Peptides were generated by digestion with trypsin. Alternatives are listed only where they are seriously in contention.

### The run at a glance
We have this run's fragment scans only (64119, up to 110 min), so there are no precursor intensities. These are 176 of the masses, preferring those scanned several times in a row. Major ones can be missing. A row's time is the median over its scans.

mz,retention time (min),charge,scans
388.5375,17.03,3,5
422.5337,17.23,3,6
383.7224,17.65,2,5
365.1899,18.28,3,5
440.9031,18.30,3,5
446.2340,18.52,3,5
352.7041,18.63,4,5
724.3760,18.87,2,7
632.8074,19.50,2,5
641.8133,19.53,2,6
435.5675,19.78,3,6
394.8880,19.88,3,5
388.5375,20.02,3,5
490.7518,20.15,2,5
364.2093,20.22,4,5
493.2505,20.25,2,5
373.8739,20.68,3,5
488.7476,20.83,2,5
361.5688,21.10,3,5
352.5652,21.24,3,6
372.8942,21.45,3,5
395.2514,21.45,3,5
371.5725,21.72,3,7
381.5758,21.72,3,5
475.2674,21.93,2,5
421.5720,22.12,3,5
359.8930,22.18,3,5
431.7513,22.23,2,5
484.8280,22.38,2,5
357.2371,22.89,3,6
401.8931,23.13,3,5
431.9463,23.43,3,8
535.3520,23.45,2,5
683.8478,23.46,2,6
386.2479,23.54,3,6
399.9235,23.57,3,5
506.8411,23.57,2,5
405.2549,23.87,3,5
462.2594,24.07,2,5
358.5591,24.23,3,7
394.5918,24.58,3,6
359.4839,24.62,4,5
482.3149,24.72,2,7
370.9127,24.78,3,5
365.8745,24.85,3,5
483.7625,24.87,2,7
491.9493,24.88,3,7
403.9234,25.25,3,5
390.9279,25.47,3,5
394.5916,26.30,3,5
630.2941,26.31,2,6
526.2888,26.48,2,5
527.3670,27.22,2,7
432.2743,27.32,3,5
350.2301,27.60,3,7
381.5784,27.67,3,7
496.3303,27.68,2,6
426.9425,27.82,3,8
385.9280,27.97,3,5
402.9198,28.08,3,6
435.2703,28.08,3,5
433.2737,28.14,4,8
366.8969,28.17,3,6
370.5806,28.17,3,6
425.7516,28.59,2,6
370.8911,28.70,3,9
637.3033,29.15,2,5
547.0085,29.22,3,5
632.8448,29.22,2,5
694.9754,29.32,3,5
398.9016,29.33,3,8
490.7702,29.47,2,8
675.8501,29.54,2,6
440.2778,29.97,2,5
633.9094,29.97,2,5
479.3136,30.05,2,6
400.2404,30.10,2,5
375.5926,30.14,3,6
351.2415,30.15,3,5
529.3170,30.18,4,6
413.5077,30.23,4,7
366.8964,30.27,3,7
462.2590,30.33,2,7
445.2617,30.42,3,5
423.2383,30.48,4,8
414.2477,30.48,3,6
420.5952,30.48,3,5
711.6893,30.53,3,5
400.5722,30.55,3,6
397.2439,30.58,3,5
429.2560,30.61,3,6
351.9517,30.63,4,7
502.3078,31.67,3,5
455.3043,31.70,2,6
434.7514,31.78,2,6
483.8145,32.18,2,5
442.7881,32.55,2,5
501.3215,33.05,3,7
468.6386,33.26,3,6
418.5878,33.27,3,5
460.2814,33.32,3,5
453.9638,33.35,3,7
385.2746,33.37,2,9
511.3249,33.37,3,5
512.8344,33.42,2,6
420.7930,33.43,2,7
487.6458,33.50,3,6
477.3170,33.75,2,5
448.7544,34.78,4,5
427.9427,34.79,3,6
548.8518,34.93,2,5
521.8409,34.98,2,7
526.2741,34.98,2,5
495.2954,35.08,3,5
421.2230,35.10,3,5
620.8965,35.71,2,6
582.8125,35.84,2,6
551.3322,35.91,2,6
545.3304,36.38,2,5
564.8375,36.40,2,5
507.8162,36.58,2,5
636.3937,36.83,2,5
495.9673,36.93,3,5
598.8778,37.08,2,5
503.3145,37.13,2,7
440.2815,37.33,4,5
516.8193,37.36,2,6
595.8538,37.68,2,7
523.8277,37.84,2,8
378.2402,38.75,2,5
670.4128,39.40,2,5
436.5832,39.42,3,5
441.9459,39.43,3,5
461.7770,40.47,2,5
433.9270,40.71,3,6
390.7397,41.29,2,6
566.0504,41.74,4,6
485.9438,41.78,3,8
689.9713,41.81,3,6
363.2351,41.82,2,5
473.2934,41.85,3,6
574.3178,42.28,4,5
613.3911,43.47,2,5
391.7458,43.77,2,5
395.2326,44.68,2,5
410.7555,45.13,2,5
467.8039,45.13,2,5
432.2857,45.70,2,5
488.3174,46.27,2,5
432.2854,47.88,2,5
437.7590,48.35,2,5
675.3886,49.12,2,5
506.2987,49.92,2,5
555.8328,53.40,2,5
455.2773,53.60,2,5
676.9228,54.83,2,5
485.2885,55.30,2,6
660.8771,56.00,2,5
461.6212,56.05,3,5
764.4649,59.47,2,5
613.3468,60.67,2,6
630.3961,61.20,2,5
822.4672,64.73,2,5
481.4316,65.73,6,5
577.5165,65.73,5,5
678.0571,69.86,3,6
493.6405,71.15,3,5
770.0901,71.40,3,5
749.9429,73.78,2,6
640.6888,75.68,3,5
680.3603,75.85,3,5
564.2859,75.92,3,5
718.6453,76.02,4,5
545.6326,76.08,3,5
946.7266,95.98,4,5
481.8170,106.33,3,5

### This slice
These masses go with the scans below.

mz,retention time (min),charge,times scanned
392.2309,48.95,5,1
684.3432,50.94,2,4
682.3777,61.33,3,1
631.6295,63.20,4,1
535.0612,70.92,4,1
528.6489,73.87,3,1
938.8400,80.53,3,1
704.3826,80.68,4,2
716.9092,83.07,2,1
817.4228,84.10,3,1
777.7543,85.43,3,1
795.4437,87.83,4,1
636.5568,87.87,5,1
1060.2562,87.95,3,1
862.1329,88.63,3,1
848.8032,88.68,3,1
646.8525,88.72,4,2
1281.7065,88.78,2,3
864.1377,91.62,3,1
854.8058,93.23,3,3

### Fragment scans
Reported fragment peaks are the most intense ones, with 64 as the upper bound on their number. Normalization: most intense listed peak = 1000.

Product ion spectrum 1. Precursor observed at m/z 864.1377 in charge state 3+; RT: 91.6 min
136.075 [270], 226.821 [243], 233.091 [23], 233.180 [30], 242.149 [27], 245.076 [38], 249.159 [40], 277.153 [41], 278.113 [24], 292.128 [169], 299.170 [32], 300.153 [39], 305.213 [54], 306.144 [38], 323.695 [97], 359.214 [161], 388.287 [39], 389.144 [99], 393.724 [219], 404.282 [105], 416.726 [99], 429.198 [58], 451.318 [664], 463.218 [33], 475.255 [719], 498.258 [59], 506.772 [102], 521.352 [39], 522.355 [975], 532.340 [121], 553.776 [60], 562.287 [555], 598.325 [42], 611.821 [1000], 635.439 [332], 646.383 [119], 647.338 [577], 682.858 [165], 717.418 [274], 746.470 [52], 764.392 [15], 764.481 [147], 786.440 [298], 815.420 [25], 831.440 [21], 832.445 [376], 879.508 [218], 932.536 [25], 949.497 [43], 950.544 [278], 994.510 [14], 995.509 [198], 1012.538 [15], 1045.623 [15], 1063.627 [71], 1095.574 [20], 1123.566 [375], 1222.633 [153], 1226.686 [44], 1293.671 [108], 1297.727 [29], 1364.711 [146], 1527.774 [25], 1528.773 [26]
Ion assignments: 451.318 (y1); 522.355 (y2); 635.439 (y3); 764.481 (y4); 879.508 (y5); 950.544 (y6); 1063.627 (y7); 1226.686 (y8); 1297.727 (y9); 404.282 (b1); 532.340 (b2); 646.383 (b3); 717.418 (b4); 832.445 (b5); 995.509 (b6); 1123.566 (b7); 1222.633 (b8); 1293.671 (b9); 1364.711 (b10); 1527.774 (b11); 746.470 (y4-18); 932.536 (y6-18); 1045.623 (y7-18); 815.420 (b5-17); 1095.574 (a7); 242.149 (int. VAA); 245.076 (int. DE); 249.159 (int. YL-28); 277.153 (int. YL); 292.128 (int. YQ); 299.170 (int. QVA); 300.153 (int. LAD); 306.144 (int. AAY); 429.198 (int. LADE); 463.218 (int. YLAD); 136.075 (imm. Y); 305.213 (cleaved tag); 1528.773 (b11+i)
What it could be:
- [TMTpro]-VQNAS[Formyl]YQVAAYLADEIAK[TMTpro] 90%

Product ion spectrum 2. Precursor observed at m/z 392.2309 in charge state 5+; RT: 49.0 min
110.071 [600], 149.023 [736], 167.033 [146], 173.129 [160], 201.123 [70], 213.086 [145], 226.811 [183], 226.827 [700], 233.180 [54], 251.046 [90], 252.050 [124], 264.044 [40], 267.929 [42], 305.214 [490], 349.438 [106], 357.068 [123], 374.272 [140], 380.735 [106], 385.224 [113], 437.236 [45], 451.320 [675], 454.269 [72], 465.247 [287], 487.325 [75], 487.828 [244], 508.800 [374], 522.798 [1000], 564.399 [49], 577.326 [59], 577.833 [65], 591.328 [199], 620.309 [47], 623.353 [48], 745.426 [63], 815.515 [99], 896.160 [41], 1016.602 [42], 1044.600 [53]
Ion assignments: 451.320 (y1); 564.399 (y2); 380.735 (b4^2); 454.269 (b5^2); 522.798 (b6^2); 591.328 (b7^2); 465.247 (b9^3); 110.071 (imm. H); 305.214 (cleaved tag)
What it could be:
- [TMTpro]-GRLEFHHPDIK[TMTpro] 90%

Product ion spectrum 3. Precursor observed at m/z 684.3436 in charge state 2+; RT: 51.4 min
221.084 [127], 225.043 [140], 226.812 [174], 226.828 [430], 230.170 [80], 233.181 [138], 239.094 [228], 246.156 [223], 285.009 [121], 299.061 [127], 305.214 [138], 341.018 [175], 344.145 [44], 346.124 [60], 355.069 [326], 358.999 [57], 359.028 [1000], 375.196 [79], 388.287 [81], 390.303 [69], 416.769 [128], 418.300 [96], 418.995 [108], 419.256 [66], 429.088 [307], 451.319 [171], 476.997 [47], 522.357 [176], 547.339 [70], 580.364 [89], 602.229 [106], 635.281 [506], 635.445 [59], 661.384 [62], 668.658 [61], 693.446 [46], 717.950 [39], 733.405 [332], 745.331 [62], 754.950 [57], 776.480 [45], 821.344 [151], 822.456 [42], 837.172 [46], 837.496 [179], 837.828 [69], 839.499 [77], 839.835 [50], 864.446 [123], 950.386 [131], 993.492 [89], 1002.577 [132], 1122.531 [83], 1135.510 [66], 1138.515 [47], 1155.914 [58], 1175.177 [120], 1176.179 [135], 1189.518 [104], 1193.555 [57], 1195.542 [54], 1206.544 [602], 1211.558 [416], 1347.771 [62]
Ion assignments: 246.156 (y2); 375.196 (y3); 635.281 (y5); 821.344 (y7); 950.386 (y8); 418.300 (b1); 547.339 (b2); 733.405 (b4); 864.446 (b5); 993.492 (b6); 1122.531 (b7); 1193.555 (b8); 390.303 (a1); 305.214 (cleaved tag)
What it could be:
- [TMTpro]-IEADMEEAR 99%

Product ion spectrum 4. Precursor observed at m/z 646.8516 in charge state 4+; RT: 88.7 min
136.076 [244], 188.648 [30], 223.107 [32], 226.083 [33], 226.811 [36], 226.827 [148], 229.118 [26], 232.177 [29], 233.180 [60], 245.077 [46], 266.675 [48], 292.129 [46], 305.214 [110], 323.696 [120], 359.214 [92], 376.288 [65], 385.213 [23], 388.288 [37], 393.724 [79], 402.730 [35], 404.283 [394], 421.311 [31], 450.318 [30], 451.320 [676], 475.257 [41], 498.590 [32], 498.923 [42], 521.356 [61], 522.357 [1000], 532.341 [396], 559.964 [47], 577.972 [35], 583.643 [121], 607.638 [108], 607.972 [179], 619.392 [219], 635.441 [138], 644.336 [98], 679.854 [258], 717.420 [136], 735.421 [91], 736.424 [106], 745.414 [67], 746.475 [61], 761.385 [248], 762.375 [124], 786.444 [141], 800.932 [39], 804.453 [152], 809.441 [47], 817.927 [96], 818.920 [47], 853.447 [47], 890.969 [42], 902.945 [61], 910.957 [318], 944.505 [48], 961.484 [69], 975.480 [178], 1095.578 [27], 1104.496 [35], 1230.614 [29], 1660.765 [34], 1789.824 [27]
Compared with scan 1, the neutral mass is about 6.01 Da lighter. Recurring here: that scan's b1, b2, b4, y1, y2 and y3.
Ion assignments: 451.320 (y1); 522.357 (y2); 635.441 (y3); 745.414 (y11^2); 809.441 (y12^2); 890.969 (y13^2); 404.283 (b1); 532.341 (b2); 717.420 (b4); 804.453 (b5); 1095.578 (b7); 746.475 (y4-18); 800.932 (y12-17^2); 786.444 (b5-18); 376.288 (a1); 292.129 (int. YQ); 136.076 (imm. Y); 305.214 (cleaved tag)
What it could be:
- [TMTpro]-VQNASYQVAAYLADEIAK[TMTpro] with a sodium ion in place of a proton (+21.982 Da); the site is not settled 90%

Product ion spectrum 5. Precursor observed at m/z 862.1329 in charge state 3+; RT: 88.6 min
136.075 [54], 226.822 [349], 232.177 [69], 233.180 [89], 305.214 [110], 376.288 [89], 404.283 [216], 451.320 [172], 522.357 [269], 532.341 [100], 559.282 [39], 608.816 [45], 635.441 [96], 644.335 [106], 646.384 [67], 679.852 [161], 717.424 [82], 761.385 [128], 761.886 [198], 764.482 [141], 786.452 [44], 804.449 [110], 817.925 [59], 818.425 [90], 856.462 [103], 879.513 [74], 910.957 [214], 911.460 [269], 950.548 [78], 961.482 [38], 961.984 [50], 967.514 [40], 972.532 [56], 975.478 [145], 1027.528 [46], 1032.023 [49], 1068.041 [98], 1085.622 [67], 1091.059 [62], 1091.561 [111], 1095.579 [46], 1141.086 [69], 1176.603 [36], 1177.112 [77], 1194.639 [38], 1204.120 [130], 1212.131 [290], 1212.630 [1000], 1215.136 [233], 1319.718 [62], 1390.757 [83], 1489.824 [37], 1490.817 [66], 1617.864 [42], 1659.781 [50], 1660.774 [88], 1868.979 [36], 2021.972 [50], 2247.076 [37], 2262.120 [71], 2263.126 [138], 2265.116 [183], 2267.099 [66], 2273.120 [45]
Same neutral mass as scan 4, in a different charge state and at about the same time. Shared peaks include scan 4's b1, b2, b4, b5, b7, y1, y2 and y3.
Ion assignments: 451.320 (y1); 522.357 (y2); 635.441 (y3); 764.482 (y4); 972.532 (y6); 1085.622 (y7); 1319.718 (y9); 1390.757 (y10); 1489.824 (y11); 1617.864 (y12); 1091.059 (y17^2); 404.283 (b1); 532.341 (b2); 646.384 (b3); 717.424 (b4); 804.449 (b5); 967.514 (b6); 1095.579 (b7); 1194.639 (b8); 961.482 (y15-17^2); 786.452 (b5-18); 376.288 (a1); 856.462 (p-17^3); 136.075 (imm. Y); 305.214 (cleaved tag); 961.984 (y15-17^2+i); 1091.561 (y17^2+i); 1490.817 (y11+i)
What it could be:
- [TMTpro]-VQNASYQVAAYLADEIAK[TMTpro] with a sodium ion in place of a proton (+21.982 Da); the site is not settled 90%

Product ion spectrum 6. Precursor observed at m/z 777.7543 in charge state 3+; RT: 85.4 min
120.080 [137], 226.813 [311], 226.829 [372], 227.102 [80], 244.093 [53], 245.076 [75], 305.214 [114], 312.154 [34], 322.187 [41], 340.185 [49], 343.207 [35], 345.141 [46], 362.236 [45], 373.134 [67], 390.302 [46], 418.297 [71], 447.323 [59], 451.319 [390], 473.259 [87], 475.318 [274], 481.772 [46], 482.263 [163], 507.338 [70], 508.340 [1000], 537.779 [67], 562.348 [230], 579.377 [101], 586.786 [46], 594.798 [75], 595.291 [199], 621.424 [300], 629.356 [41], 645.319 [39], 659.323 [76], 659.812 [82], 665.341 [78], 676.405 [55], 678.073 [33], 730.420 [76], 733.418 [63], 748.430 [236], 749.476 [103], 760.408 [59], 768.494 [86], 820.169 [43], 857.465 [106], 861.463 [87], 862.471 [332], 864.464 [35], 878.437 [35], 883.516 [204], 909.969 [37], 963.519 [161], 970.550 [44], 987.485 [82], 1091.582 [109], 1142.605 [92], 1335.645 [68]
Ion assignments: 451.319 (y1); 508.340 (y2); 621.424 (y3); 768.494 (y4); 883.516 (y5); 362.236 (b1); 475.318 (b2); 562.348 (b3); 748.430 (b4); 862.471 (b5); 963.519 (b6); 1091.582 (b7); 1335.645 (b9); 730.420 (b4-18); 447.323 (a2); 244.093 (int. QD); 245.076 (int. DE); 345.141 (int. TQD); 373.134 (int. QDE); 120.080 (imm. F); 305.214 (cleaved tag)
What it could be:
- [TMTpro]-GISWNTQDEIDFLGK[TMTpro] 99%

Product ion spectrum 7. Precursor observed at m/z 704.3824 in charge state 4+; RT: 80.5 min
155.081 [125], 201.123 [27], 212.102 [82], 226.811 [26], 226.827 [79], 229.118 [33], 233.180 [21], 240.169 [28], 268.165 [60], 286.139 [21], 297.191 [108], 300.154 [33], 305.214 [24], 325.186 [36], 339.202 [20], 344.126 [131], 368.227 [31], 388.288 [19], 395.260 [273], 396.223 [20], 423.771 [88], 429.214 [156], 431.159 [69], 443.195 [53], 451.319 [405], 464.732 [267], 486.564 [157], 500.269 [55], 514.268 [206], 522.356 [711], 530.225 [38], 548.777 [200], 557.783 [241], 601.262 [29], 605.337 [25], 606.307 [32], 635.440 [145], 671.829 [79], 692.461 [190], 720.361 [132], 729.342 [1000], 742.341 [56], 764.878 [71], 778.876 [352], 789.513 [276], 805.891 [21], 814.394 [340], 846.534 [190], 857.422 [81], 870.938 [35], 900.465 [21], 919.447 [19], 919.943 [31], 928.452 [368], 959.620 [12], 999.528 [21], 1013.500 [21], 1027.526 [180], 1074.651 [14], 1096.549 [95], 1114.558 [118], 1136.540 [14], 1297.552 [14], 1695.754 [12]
Ion assignments: 451.319 (y1); 522.356 (y2); 635.440 (y3); 692.461 (y4); 789.513 (y5); 395.260 (y5^2); 846.534 (y6); 423.771 (y6^2); 959.620 (y7); 1074.651 (y8); 605.337 (b2); 720.361 (b3); 857.422 (b4); 429.214 (b4^2); 928.452 (b5); 464.732 (b5^2); 1027.526 (b6); 514.268 (b6^2); 1114.558 (b7); 557.783 (b7^2); 606.307 (b8^2); 671.829 (b9^2); 729.342 (b10^2); 486.564 (b10^3); 778.876 (b11^2); 814.394 (b12^2); 870.938 (b13^2); 1013.500 (b16^2); 1096.549 (b7-18); 548.777 (b7-18^2); 919.447 (b14-18^2); 900.465 (a5); 999.528 (a6); 155.081 (int. GP); 201.123 (int. LD-28); 212.102 (int. GPG); 229.118 (int. LD); 268.165 (int. IGP); 286.139 (int. DVA); 300.154 (int. ALD); 325.186 (int. IGPG); 339.202 (int. PGLA); 344.126 (int. PMD); 431.159 (int. SPMD); 443.195 (int. PMDV); 305.214 (cleaved tag); 919.943 (b14-18^2+i)
What it could be:
- [TMTpro]-HYDHAVSPMDVALDIGPGLAK[TMTpro] 99%

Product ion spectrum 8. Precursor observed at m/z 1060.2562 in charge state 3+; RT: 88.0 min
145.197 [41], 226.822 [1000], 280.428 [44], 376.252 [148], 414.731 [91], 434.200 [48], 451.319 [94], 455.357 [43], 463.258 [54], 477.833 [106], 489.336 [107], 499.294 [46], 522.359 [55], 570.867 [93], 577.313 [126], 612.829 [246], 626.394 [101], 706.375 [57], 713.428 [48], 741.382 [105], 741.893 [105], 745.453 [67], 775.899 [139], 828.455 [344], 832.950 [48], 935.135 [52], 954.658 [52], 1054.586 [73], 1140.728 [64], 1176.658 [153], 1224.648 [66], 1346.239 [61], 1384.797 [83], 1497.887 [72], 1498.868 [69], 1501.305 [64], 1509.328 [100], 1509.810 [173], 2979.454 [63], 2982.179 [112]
Ion assignments: 451.319 (y1); 522.359 (y2); 954.658 (y3); 477.833 (y3^2); 1140.728 (y5); 570.867 (y5^2); 1384.797 (y7); 1497.887 (y8); 376.252 (b1); 489.336 (b2); 626.394 (b3); 713.428 (b4); 828.455 (b5); 414.731 (b5^2); 463.258 (b6^2); 577.313 (b8^2); 1224.648 (b9); 612.829 (b9^2); 741.382 (b11^2); 775.899 (b12-18^2); 1054.586 (p-17^3)
What it could be:
- [TMTpro]-ALHSDPVEAWASIIEDADK[TMTpro]AK[TMTpro] 99%

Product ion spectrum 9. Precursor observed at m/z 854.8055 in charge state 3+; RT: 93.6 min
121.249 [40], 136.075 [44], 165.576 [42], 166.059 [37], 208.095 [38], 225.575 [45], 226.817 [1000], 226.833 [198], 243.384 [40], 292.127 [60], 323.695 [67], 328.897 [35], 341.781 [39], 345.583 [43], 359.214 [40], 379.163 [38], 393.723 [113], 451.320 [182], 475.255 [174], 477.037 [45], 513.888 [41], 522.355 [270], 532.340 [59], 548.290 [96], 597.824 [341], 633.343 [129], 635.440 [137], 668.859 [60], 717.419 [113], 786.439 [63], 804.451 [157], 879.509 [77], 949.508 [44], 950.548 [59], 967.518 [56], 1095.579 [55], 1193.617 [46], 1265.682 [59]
Against scan 5, this peptide measures about 21.98 Da lighter. Recurring here: that scan's b2, b4, b5, b6, b7, y1, y2 and y3. Moved by the same mass: that scan's y6 to 950.548.
Ion assignments: 451.320 (y1); 522.355 (y2); 635.440 (y3); 879.509 (y5); 950.548 (y6); 532.340 (b2); 717.419 (b4); 804.451 (b5); 967.518 (b6); 1095.579 (b7); 1265.682 (b9); 786.439 (b5-18); 949.508 (b6-18); 379.163 (int. SYQ); 136.075 (imm. Y)
What it could be:
- [TMTpro]-VQNASYQVAAYLADEIAK[TMTpro] 99%

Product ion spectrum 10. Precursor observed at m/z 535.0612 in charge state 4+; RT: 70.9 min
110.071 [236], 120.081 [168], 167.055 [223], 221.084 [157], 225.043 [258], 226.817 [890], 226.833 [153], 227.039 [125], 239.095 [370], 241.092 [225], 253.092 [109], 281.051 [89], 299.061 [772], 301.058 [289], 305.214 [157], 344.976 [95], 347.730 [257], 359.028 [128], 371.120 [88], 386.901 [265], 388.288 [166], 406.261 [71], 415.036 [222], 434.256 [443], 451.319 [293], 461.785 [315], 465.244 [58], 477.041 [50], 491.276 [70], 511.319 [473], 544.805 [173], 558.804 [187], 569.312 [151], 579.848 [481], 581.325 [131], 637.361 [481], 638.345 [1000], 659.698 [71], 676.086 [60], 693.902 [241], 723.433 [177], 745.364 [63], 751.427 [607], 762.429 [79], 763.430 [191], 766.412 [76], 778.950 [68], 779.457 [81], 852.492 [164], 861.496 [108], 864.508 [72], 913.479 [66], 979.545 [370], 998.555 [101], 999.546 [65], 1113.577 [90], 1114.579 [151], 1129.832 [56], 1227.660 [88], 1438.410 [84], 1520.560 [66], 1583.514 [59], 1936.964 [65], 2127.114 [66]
Ion assignments: 451.319 (y1); 347.730 (y3^2); 461.785 (y5^2); 511.319 (y6^2); 579.848 (y7^2); 386.901 (y7^3); 637.361 (y8^2); 693.902 (y9^2); 778.950 (y11^2); 852.492 (y12^2); 434.256 (b1); 581.325 (b2); 638.345 (b3); 751.427 (b4); 864.508 (b5); 979.545 (b6); 558.804 (b7^2); 406.261 (a1); 723.433 (a4); 253.092 (int. DH); 465.244 (int. LDHV); 110.071 (imm. H); 120.081 (imm. F); 305.214 (cleaved tag); 779.457 (y11^2+i)
What it could be:
- [TMTpro]-EFGLLDHVVESRK[TMTpro] 50%
- [TMTpro]-EFGLIDHVVESRK[TMTpro] 50%
The sequence fits with Ile and with Leu.

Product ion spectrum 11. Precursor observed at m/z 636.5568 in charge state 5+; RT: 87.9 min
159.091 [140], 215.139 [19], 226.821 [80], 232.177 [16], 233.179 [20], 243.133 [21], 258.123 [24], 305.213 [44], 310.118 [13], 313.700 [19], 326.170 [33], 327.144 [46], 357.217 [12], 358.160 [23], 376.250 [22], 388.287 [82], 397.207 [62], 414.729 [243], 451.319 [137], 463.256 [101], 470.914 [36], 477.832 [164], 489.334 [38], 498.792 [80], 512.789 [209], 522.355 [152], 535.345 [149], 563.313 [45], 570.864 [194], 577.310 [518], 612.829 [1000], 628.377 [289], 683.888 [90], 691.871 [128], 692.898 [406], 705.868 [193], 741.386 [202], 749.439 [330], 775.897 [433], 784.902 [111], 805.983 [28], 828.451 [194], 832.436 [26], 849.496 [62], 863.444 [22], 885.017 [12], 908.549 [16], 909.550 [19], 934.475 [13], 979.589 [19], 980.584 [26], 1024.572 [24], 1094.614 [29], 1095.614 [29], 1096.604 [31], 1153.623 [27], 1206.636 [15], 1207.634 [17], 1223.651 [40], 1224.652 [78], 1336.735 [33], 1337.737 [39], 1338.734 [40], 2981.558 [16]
Same neutral mass as scan 8, in a different charge state and at about the same time. Shared peaks include scan 8's b8^2, b9, b9^2, b11^2, y1, y2, y3^2 and y5^2.
Ion assignments: 451.319 (y1); 522.355 (y2); 477.832 (y3^2); 535.345 (y4^2); 570.864 (y5^2); 628.377 (y6^2); 692.898 (y7^2); 749.439 (y8^2); 805.983 (y9^2); 849.496 (y10^2); 885.017 (y11^2); 376.250 (b1); 489.334 (b2); 313.700 (b3^2); 357.217 (b4^2); 828.451 (b5); 414.729 (b5^2); 463.256 (b6^2); 1024.572 (b7); 512.789 (b7^2); 1153.623 (b8); 577.310 (b8^2); 1224.652 (b9); 612.829 (b9^2); 705.868 (b10^2); 741.386 (b11^2); 784.902 (b12^2); 683.888 (y7-18^2); 1206.636 (b9-18); 775.897 (b12-18^2); 832.436 (b13-18^2); 215.139 (int. IE-28); 243.133 (int. IE); 258.123 (int. AW); 326.170 (int. PVE); 358.160 (int. IED); 397.207 (int. PVEA); 159.091 (imm. W); 305.213 (cleaved tag); 1207.634 (b9-18+i)
What it could be:
- [TMTpro]-ALHSDPVEAWASIIEDADK[TMTpro]AK[TMTpro] 99%

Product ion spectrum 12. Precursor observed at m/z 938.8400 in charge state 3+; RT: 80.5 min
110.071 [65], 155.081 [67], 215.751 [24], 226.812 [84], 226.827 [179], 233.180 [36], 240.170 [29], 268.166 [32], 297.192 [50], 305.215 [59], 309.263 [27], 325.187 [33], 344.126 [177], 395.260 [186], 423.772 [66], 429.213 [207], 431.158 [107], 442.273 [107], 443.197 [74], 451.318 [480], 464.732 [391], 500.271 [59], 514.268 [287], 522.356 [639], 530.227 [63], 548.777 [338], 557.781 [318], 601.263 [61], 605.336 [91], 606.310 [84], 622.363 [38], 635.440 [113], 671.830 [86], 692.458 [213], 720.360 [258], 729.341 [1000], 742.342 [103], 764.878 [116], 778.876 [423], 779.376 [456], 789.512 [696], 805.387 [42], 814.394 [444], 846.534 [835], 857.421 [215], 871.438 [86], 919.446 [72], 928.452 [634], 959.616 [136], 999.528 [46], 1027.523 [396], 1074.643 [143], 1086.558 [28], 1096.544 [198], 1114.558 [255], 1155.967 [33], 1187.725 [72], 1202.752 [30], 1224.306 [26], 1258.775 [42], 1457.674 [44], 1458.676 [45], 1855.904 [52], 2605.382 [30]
The same neutral mass as scan 7, at another charge and at about the same time. Shared peaks include scan 7's y3, y4, y5, y5^2, y6, y6^2, y7 and y8.
Ion assignments: 451.318 (y1); 522.356 (y2); 635.440 (y3); 692.458 (y4); 789.512 (y5); 395.260 (y5^2); 846.534 (y6); 423.772 (y6^2); 959.616 (y7); 1074.643 (y8); 1187.725 (y9); 1258.775 (y10); 442.273 (b1); 605.336 (b2); 720.360 (b3); 857.421 (b4); 429.213 (b4^2); 928.452 (b5); 464.732 (b5^2); 1027.523 (b6); 514.268 (b6^2); 1114.558 (b7); 557.781 (b7^2); 606.310 (b8^2); 671.830 (b9^2); 1457.674 (b10); 729.341 (b10^2); 778.876 (b11^2); 814.394 (b12^2); 1855.904 (b14); 1096.544 (b7-18); 548.777 (b7-18^2); 805.387 (b12-18^2); 919.446 (b14-18^2); 999.528 (a6); 1086.558 (a7); 155.081 (int. GP); 268.166 (int. IGP); 325.187 (int. IGPG); 344.126 (int. PMD); 431.158 (int. SPMD); 443.197 (int. PMDV); 110.071 (imm. H); 305.215 (cleaved tag); 779.376 (b11^2+i); 1458.676 (b10+i)
What it could be:
- [TMTpro]-HYDHAVSPMDVALDIGPGLAK[TMTpro] 99%

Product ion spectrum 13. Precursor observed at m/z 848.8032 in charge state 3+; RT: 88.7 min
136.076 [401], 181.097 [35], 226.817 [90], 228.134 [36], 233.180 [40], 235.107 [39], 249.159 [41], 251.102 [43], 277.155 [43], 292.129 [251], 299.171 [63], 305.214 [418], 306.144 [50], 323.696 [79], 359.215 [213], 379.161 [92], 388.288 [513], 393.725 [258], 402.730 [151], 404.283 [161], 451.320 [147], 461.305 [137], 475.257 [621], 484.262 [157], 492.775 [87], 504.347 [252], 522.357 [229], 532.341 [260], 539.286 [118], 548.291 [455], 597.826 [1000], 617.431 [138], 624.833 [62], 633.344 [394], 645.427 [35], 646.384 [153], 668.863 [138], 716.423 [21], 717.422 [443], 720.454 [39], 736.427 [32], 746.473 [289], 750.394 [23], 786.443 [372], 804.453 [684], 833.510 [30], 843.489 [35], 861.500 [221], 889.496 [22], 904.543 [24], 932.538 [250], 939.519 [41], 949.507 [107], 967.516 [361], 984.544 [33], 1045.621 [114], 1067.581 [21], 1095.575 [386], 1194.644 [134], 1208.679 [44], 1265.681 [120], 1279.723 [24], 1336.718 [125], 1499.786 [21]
Ion assignments: 451.320 (y1); 522.357 (y2); 746.473 (y4); 861.500 (y5); 932.538 (y6); 1045.621 (y7); 1208.679 (y8); 1279.723 (y9); 404.283 (b1); 532.341 (b2); 646.384 (b3); 717.422 (b4); 804.453 (b5); 967.516 (b6); 1095.575 (b7); 1194.644 (b8); 1265.681 (b9); 1336.718 (b10); 1499.786 (b11); 617.431 (y3-18); 843.489 (y5-18); 786.443 (b5-18); 949.507 (b6-18); 504.347 (a2); 939.519 (a6); 1067.581 (a7); 228.134 (int. QV); 235.107 (int. AY); 249.159 (int. YL-28); 251.102 (int. SY); 277.155 (int. YL); 292.129 (int. YQ); 299.171 (int. QVA); 306.144 (int. AAY); 379.161 (int. SYQ); 136.076 (imm. Y); 305.214 (cleaved tag)
What it could be:
- [TMTpro]-VQNASYQVAAYLADE[Dehydrated]IAK[TMTpro] 25%
- [TMTpro]-VQNASYQVAAYLAD[Dehydrated]EIAK[TMTpro] 5%
Positional isomers that this scan does not fully resolve.

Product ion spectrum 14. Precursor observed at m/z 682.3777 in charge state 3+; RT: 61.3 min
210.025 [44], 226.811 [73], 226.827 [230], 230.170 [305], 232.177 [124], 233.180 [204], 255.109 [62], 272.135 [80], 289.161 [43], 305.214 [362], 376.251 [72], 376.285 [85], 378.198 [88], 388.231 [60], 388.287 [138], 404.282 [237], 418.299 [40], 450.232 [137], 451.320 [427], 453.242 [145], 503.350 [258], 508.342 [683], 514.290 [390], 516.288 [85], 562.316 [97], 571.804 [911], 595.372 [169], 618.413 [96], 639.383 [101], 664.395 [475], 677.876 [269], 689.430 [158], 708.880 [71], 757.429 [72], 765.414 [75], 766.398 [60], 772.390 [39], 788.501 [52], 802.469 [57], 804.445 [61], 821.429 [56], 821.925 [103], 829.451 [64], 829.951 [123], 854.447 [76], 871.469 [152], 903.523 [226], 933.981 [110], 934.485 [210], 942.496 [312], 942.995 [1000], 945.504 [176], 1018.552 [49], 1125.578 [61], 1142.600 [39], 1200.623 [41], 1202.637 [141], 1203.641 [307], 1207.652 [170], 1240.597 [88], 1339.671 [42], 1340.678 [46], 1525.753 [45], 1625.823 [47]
Ion assignments: 289.161 (y2); 388.231 (y3); 516.288 (y4); 757.429 (y6); 871.469 (y7); 514.290 (y8^2); 1142.600 (y9); 571.804 (y9^2); 821.429 (y13^2); 404.282 (b1); 503.350 (b2); 689.430 (b3); 788.501 (b4); 903.523 (b5); 1018.552 (b6); 708.880 (b9^2); 829.451 (b11^2); 272.135 (y2-17); 854.447 (y7-17); 1125.578 (y9-17); 1240.597 (y10-17); 1339.671 (y11-17); 1525.753 (y12-17); 376.285 (a1); 305.214 (cleaved tag); 821.925 (y13^2+i); 829.951 (b11^2+i); 1340.678 (y11-17+i)
What it could be:
- [TMTpro]-VVWVDDRNQIQVNR 99%

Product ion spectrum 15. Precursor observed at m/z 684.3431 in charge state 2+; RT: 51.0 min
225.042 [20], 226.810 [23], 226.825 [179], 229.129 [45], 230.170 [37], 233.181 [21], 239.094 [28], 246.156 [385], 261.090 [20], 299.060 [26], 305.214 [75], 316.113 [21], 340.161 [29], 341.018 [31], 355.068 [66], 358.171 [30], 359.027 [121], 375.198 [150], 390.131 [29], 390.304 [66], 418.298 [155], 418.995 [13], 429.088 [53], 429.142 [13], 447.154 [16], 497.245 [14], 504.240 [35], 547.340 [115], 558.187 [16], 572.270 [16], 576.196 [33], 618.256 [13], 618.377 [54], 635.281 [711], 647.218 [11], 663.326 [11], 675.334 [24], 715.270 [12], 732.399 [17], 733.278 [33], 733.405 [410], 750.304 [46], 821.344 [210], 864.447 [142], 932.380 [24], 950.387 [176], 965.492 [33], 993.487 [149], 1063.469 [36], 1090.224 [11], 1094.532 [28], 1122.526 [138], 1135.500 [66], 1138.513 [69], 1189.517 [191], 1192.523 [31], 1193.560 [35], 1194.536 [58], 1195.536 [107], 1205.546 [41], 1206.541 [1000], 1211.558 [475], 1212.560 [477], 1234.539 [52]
The same precursor as scan 3 and at about the same time. Shared peaks include that scan's b6, b7, b8, y2, y3, y5, y7 and y8.
Ion assignments: 246.156 (y2); 375.198 (y3); 504.240 (y4); 635.281 (y5); 750.304 (y6); 821.344 (y7); 950.387 (y8); 418.298 (b1); 547.340 (b2); 618.377 (b3); 733.405 (b4); 864.447 (b5); 993.487 (b6); 1122.526 (b7); 1193.560 (b8); 229.129 (y2-17); 358.171 (y3-17); 618.256 (y5-17); 733.278 (y6-17); 932.380 (y8-18); 390.304 (a1); 965.492 (a6); 1094.532 (a7); 675.334 (p-18^2); 261.090 (int. ME); 316.113 (int. EAD); 390.131 (int. MEE); 447.154 (int. EADM); 305.214 (cleaved tag)
What it could be:
- [TMTpro]-IEADMEEAR 99%

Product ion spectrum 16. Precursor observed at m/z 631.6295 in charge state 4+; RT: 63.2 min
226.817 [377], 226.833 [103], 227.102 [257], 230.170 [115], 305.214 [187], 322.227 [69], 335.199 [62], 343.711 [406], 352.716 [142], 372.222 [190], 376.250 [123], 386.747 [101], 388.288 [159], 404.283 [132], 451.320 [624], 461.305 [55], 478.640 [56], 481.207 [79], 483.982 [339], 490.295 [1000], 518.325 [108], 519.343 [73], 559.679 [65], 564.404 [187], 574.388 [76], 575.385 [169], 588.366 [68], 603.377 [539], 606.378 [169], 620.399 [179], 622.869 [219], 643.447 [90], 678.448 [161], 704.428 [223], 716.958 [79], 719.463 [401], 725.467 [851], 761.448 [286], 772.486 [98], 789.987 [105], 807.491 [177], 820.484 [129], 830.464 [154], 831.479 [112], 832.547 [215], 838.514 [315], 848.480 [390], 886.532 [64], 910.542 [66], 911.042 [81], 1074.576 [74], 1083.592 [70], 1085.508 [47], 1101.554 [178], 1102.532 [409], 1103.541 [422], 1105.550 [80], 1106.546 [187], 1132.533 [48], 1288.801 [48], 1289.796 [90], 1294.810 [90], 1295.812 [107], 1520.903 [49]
Ion assignments: 451.320 (y1); 564.404 (y2); 678.448 (y3); 807.491 (y4); 620.399 (y5^2); 725.467 (y7^2); 483.982 (y7^3); 789.987 (y8^2); 838.514 (y9^2); 910.542 (y11^2); 376.250 (b1); 490.295 (b2); 603.377 (b3); 704.428 (b4); 761.448 (b5); 848.480 (b6); 1074.576 (b8); 716.958 (y7-17^2); 830.464 (b6-18); 575.385 (a3); 820.484 (a6); 227.102 (int. PE); 643.447 (int. PLK[TMTpro]); 772.486 (int. EPLK[TMTpro]); 886.532 (int. PLK[TMTpro]EN); 305.214 (cleaved tag); 911.042 (y11^2+i)
What it could be:
- [TMTpro]-ANITGSPEPLK[TMTpro]ENLK[TMTpro] 99%

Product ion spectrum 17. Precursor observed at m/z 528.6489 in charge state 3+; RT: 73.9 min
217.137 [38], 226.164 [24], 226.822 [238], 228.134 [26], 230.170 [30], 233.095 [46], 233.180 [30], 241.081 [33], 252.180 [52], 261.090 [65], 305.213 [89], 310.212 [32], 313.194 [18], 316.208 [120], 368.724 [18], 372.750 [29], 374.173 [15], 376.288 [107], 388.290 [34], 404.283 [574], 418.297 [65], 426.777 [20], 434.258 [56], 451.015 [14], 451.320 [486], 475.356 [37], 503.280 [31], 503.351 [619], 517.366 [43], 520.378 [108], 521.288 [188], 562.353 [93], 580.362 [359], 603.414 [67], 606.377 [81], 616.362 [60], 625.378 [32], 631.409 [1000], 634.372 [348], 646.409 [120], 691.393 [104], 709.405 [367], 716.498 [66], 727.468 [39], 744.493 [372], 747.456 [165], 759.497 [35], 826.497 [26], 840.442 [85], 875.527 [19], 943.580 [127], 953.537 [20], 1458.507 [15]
Ion assignments: 451.320 (y1); 226.164 (y1^2); 580.362 (y2); 709.405 (y3); 840.442 (y4); 953.537 (y5); 404.283 (b1); 503.351 (b2); 631.409 (b3); 744.493 (b4); 875.527 (b5); 562.353 (y2-18); 691.393 (y3-18); 727.468 (b4-17); 376.288 (a1); 475.356 (a2); 603.414 (a3); 716.498 (a4); 228.134 (int. VQ); 233.095 (int. ME-28); 261.090 (int. ME); 374.173 (int. LME); 305.213 (cleaved tag)
What it could be:
- [TMTpro]-VVQLMEEK[TMTpro] 99%

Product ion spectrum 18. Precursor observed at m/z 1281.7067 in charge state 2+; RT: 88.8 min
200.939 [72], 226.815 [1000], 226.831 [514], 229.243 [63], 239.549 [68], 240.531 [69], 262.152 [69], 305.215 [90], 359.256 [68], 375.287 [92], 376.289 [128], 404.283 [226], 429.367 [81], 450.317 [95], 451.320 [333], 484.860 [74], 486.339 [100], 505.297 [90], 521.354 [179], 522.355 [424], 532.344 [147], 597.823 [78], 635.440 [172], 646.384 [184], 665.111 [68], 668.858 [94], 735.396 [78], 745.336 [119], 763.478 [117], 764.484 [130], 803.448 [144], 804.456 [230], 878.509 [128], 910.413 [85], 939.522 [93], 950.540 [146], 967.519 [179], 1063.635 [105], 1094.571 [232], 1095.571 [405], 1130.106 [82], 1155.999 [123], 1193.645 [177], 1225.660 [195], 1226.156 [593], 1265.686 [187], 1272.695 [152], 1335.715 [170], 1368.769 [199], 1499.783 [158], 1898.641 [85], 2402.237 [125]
The same neutral mass as scan 9, at another charge, but 5 min earlier. Shared peaks include that scan's b5, b6, b7, b9, y1, y2, y3 and y6.
Ion assignments: 451.320 (y1); 522.355 (y2); 635.440 (y3); 764.484 (y4); 950.540 (y6); 1063.635 (y7); 1368.769 (y10); 404.283 (b1); 532.344 (b2); 646.384 (b3); 804.456 (b5); 967.519 (b6); 1095.571 (b7); 1265.686 (b9); 1499.783 (b11); 376.289 (a1); 939.522 (a6); 1272.695 (p-18^2); 305.215 (cleaved tag)
What it could be:
- [TMTpro]-VQNASYQVAAYLADEIAK[TMTpro] 99%

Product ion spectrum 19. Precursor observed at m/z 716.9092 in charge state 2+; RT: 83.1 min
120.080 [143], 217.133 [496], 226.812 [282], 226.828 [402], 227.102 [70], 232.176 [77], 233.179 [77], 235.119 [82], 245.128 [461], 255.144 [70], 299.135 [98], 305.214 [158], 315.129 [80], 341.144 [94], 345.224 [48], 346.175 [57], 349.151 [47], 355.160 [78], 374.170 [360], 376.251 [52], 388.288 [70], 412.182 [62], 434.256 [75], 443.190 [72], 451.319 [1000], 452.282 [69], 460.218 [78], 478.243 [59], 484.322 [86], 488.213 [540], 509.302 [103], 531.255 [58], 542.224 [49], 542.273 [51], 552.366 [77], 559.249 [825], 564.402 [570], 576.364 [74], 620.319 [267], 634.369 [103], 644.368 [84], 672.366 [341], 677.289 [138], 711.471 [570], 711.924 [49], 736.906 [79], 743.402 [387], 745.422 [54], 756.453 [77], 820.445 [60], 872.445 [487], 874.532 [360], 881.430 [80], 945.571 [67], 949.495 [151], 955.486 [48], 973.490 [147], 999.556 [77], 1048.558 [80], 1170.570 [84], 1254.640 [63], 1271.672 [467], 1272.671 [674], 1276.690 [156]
Ion assignments: 484.322 (y4); 999.556 (y8); 434.256 (b1); 634.369 (b3); 820.445 (b4); 949.495 (b5); 1048.558 (b6); 255.144 (y2-17); 305.214 (cleaved tag)
What it could be:
- [TMTpro]-ESIWEVLPR 90%

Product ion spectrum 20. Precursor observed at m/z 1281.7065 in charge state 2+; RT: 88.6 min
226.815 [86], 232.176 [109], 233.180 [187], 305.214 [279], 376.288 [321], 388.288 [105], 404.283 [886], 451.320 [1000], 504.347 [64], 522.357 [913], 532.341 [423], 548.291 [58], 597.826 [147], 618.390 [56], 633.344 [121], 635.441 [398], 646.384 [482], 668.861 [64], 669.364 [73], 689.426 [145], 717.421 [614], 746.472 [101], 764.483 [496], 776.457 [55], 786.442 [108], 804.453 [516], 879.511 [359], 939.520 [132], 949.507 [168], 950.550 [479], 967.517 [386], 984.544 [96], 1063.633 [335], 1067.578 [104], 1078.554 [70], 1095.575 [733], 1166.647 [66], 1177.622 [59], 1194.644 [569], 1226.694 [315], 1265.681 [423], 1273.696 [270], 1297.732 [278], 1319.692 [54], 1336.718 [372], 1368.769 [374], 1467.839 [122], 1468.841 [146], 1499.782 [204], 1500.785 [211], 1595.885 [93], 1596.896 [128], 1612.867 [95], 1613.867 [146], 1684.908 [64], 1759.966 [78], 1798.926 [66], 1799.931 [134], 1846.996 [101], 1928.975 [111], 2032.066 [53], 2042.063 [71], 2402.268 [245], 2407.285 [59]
Same precursor as scan 18 and at about the same time. The peaks in common include scan 18's b11, y1, y2, y3, y4, y6, y7 and y10.
Ion assignments: 451.320 (y1); 522.357 (y2); 635.441 (y3); 764.483 (y4); 879.511 (y5); 950.550 (y6); 1063.633 (y7); 1226.694 (y8); 1297.732 (y9); 1368.769 (y10); 1467.839 (y11); 1595.885 (y12); 404.283 (b1); 532.341 (b2); 646.384 (b3); 717.421 (b4); 804.453 (b5); 967.517 (b6); 1095.575 (b7); 1194.644 (b8); 1265.681 (b9); 1336.718 (b10); 1499.782 (b11); 1612.867 (b12); 1798.926 (b14); 746.472 (y4-18); 786.442 (b5-18); 949.507 (b6-18); 1078.554 (b7-17); 1177.622 (b8-17); 1319.692 (b10-17); 376.288 (a1); 504.347 (a2); 618.390 (a3); 689.426 (a4); 776.457 (a5); 939.520 (a6); 1067.578 (a7); 1166.647 (a8); 305.214 (cleaved tag); 1468.841 (y11+i); 1500.785 (b11+i); 1596.896 (y12+i); 1613.867 (b12+i); 1799.931 (b14+i)
What it could be:
- [TMTpro]-VQNASYQVAAYLADEIAK[TMTpro] 99%

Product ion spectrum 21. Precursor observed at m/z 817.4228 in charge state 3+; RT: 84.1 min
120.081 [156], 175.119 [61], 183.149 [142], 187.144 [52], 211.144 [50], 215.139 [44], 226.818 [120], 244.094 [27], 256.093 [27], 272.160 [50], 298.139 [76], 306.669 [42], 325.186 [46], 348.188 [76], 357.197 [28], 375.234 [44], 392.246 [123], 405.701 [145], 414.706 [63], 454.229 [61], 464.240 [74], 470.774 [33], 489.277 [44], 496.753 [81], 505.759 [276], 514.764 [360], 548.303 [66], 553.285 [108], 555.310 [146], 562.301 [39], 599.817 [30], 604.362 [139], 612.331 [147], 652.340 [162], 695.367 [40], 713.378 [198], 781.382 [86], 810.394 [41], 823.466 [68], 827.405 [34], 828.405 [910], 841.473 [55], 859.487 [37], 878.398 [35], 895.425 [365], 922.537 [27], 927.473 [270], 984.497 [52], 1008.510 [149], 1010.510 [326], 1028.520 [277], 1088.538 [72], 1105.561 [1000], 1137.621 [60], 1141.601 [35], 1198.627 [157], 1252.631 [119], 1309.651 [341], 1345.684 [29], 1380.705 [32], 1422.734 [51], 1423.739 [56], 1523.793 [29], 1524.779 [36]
Ion assignments: 175.119 (y1); 375.234 (y3); 489.277 (y4); 652.340 (y5); 781.382 (y6); 895.425 (y7); 1008.510 (y8); 1105.561 (y9); 553.285 (y9^2); 1252.631 (y10); 1309.651 (y11); 1422.734 (y12); 1523.793 (y13); 392.246 (b1); 555.310 (b2); 612.331 (b3); 713.378 (b4); 828.405 (b5); 927.473 (b6); 1028.520 (b7); 1141.601 (b8); 1198.627 (b9); 1345.684 (b10); 878.398 (y7-17); 1088.538 (y9-17); 695.367 (b4-18); 810.394 (b5-18); 1010.510 (b7-18); 183.149 (int. PI-28); 187.144 (int. TL-28); 211.144 (int. PI); 215.139 (int. TL); 244.094 (int. NE); 272.160 (int. TLG); 325.186 (int. PIN); 454.229 (int. PINE); 120.081 (imm. F); 1423.739 (y12+i)
What it could be:
- [TMTpro]-SYGTDVTLGFPINEYNSLR 99%

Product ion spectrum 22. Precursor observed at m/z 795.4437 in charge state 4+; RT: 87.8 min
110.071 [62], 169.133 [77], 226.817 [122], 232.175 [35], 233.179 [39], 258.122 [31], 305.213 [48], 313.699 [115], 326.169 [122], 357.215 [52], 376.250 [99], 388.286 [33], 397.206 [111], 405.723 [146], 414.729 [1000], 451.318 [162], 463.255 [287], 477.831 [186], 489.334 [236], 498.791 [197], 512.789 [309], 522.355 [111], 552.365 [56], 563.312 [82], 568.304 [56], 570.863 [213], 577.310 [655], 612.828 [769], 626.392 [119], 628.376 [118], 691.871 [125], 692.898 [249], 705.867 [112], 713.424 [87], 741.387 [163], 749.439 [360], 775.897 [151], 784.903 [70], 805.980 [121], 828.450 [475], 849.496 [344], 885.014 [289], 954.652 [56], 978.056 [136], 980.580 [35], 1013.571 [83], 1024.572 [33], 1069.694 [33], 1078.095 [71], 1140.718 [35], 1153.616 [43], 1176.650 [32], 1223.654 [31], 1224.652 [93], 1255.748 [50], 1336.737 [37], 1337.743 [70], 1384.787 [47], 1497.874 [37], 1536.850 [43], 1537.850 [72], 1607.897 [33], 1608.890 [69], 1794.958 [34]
The same neutral mass as scan 8, in a different charge state and at about the same time. The peaks in common include that scan's y1, y2, y3, y3^2, y5, y5^2, y7 and y8.
Ion assignments: 451.318 (y1); 522.355 (y2); 954.652 (y3); 477.831 (y3^2); 1140.718 (y5); 570.863 (y5^2); 1255.748 (y6); 628.376 (y6^2); 1384.787 (y7); 692.898 (y7^2); 1497.874 (y8); 749.439 (y8^2); 805.980 (y9^2); 849.496 (y10^2); 885.014 (y11^2); 978.056 (y12^2); 1013.571 (y13^2); 1078.095 (y14^2); 376.250 (b1); 489.334 (b2); 626.392 (b3); 313.699 (b3^2); 713.424 (b4); 357.215 (b4^2); 828.450 (b5); 414.729 (b5^2); 463.255 (b6^2); 1024.572 (b7); 512.789 (b7^2); 1153.616 (b8); 577.310 (b8^2); 1224.652 (b9); 612.828 (b9^2); 705.867 (b10^2); 741.387 (b11^2); 784.903 (b12^2); 1794.958 (b14); 405.723 (b5-18^2); 568.304 (b8-18^2); 775.897 (b12-18^2); 258.122 (int. AW); 326.169 (int. PVE); 397.206 (int. PVEA); 110.071 (imm. H); 305.213 (cleaved tag)
What it could be:
- [TMTpro]-ALHSDPVEAWASIIEDADK[TMTpro]AK[TMTpro] 99%

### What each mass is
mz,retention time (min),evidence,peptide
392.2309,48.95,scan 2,[TMTpro]-GRLEFHHPDIK[TMTpro]
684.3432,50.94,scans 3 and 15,[TMTpro]-IEADMEEAR
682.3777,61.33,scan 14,[TMTpro]-VVWVDDRNQIQVNR
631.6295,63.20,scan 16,[TMTpro]-ANITGSPEPLK[TMTpro]ENLK[TMTpro]
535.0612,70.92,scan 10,[TMTpro]-EFGLLDHVVESRK[TMTpro] (I or L uncertain)
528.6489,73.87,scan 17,[TMTpro]-VVQLMEEK[TMTpro]
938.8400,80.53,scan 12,[TMTpro]-HYDHAVSPMDVALDIGPGLAK[TMTpro]
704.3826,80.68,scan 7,[TMTpro]-HYDHAVSPMDVALDIGPGLAK[TMTpro]
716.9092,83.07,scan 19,[TMTpro]-ESIWEVLPR
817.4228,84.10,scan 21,[TMTpro]-SYGTDVTLGFPINEYNSLR
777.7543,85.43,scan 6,[TMTpro]-GISWNTQDEIDFLGK[TMTpro]
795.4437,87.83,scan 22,[TMTpro]-ALHSDPVEAWASIIEDADK[TMTpro]AK[TMTpro]
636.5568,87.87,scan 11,[TMTpro]-ALHSDPVEAWASIIEDADK[TMTpro]AK[TMTpro]
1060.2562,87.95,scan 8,[TMTpro]-ALHSDPVEAWASIIEDADK[TMTpro]AK[TMTpro]
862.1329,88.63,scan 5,"[TMTpro]-VQNASYQVAAYLADEIAK[TMTpro], carrying a sodium ion in place of a proton (+21.982 Da) at an undetermined site"
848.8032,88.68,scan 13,[TMTpro]-VQNASYQVAAYLADE[Dehydrated]IAK[TMTpro] (only a guess)
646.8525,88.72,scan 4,"[TMTpro]-VQNASYQVAAYLADEIAK[TMTpro], carrying a sodium ion in place of a proton (+21.982 Da) at an undetermined site"
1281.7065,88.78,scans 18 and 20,[TMTpro]-VQNASYQVAAYLADEIAK[TMTpro]
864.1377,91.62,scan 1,[TMTpro]-VQNAS[Formyl]YQVAAYLADEIAK[TMTpro]
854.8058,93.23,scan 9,[TMTpro]-VQNASYQVAAYLADEIAK[TMTpro]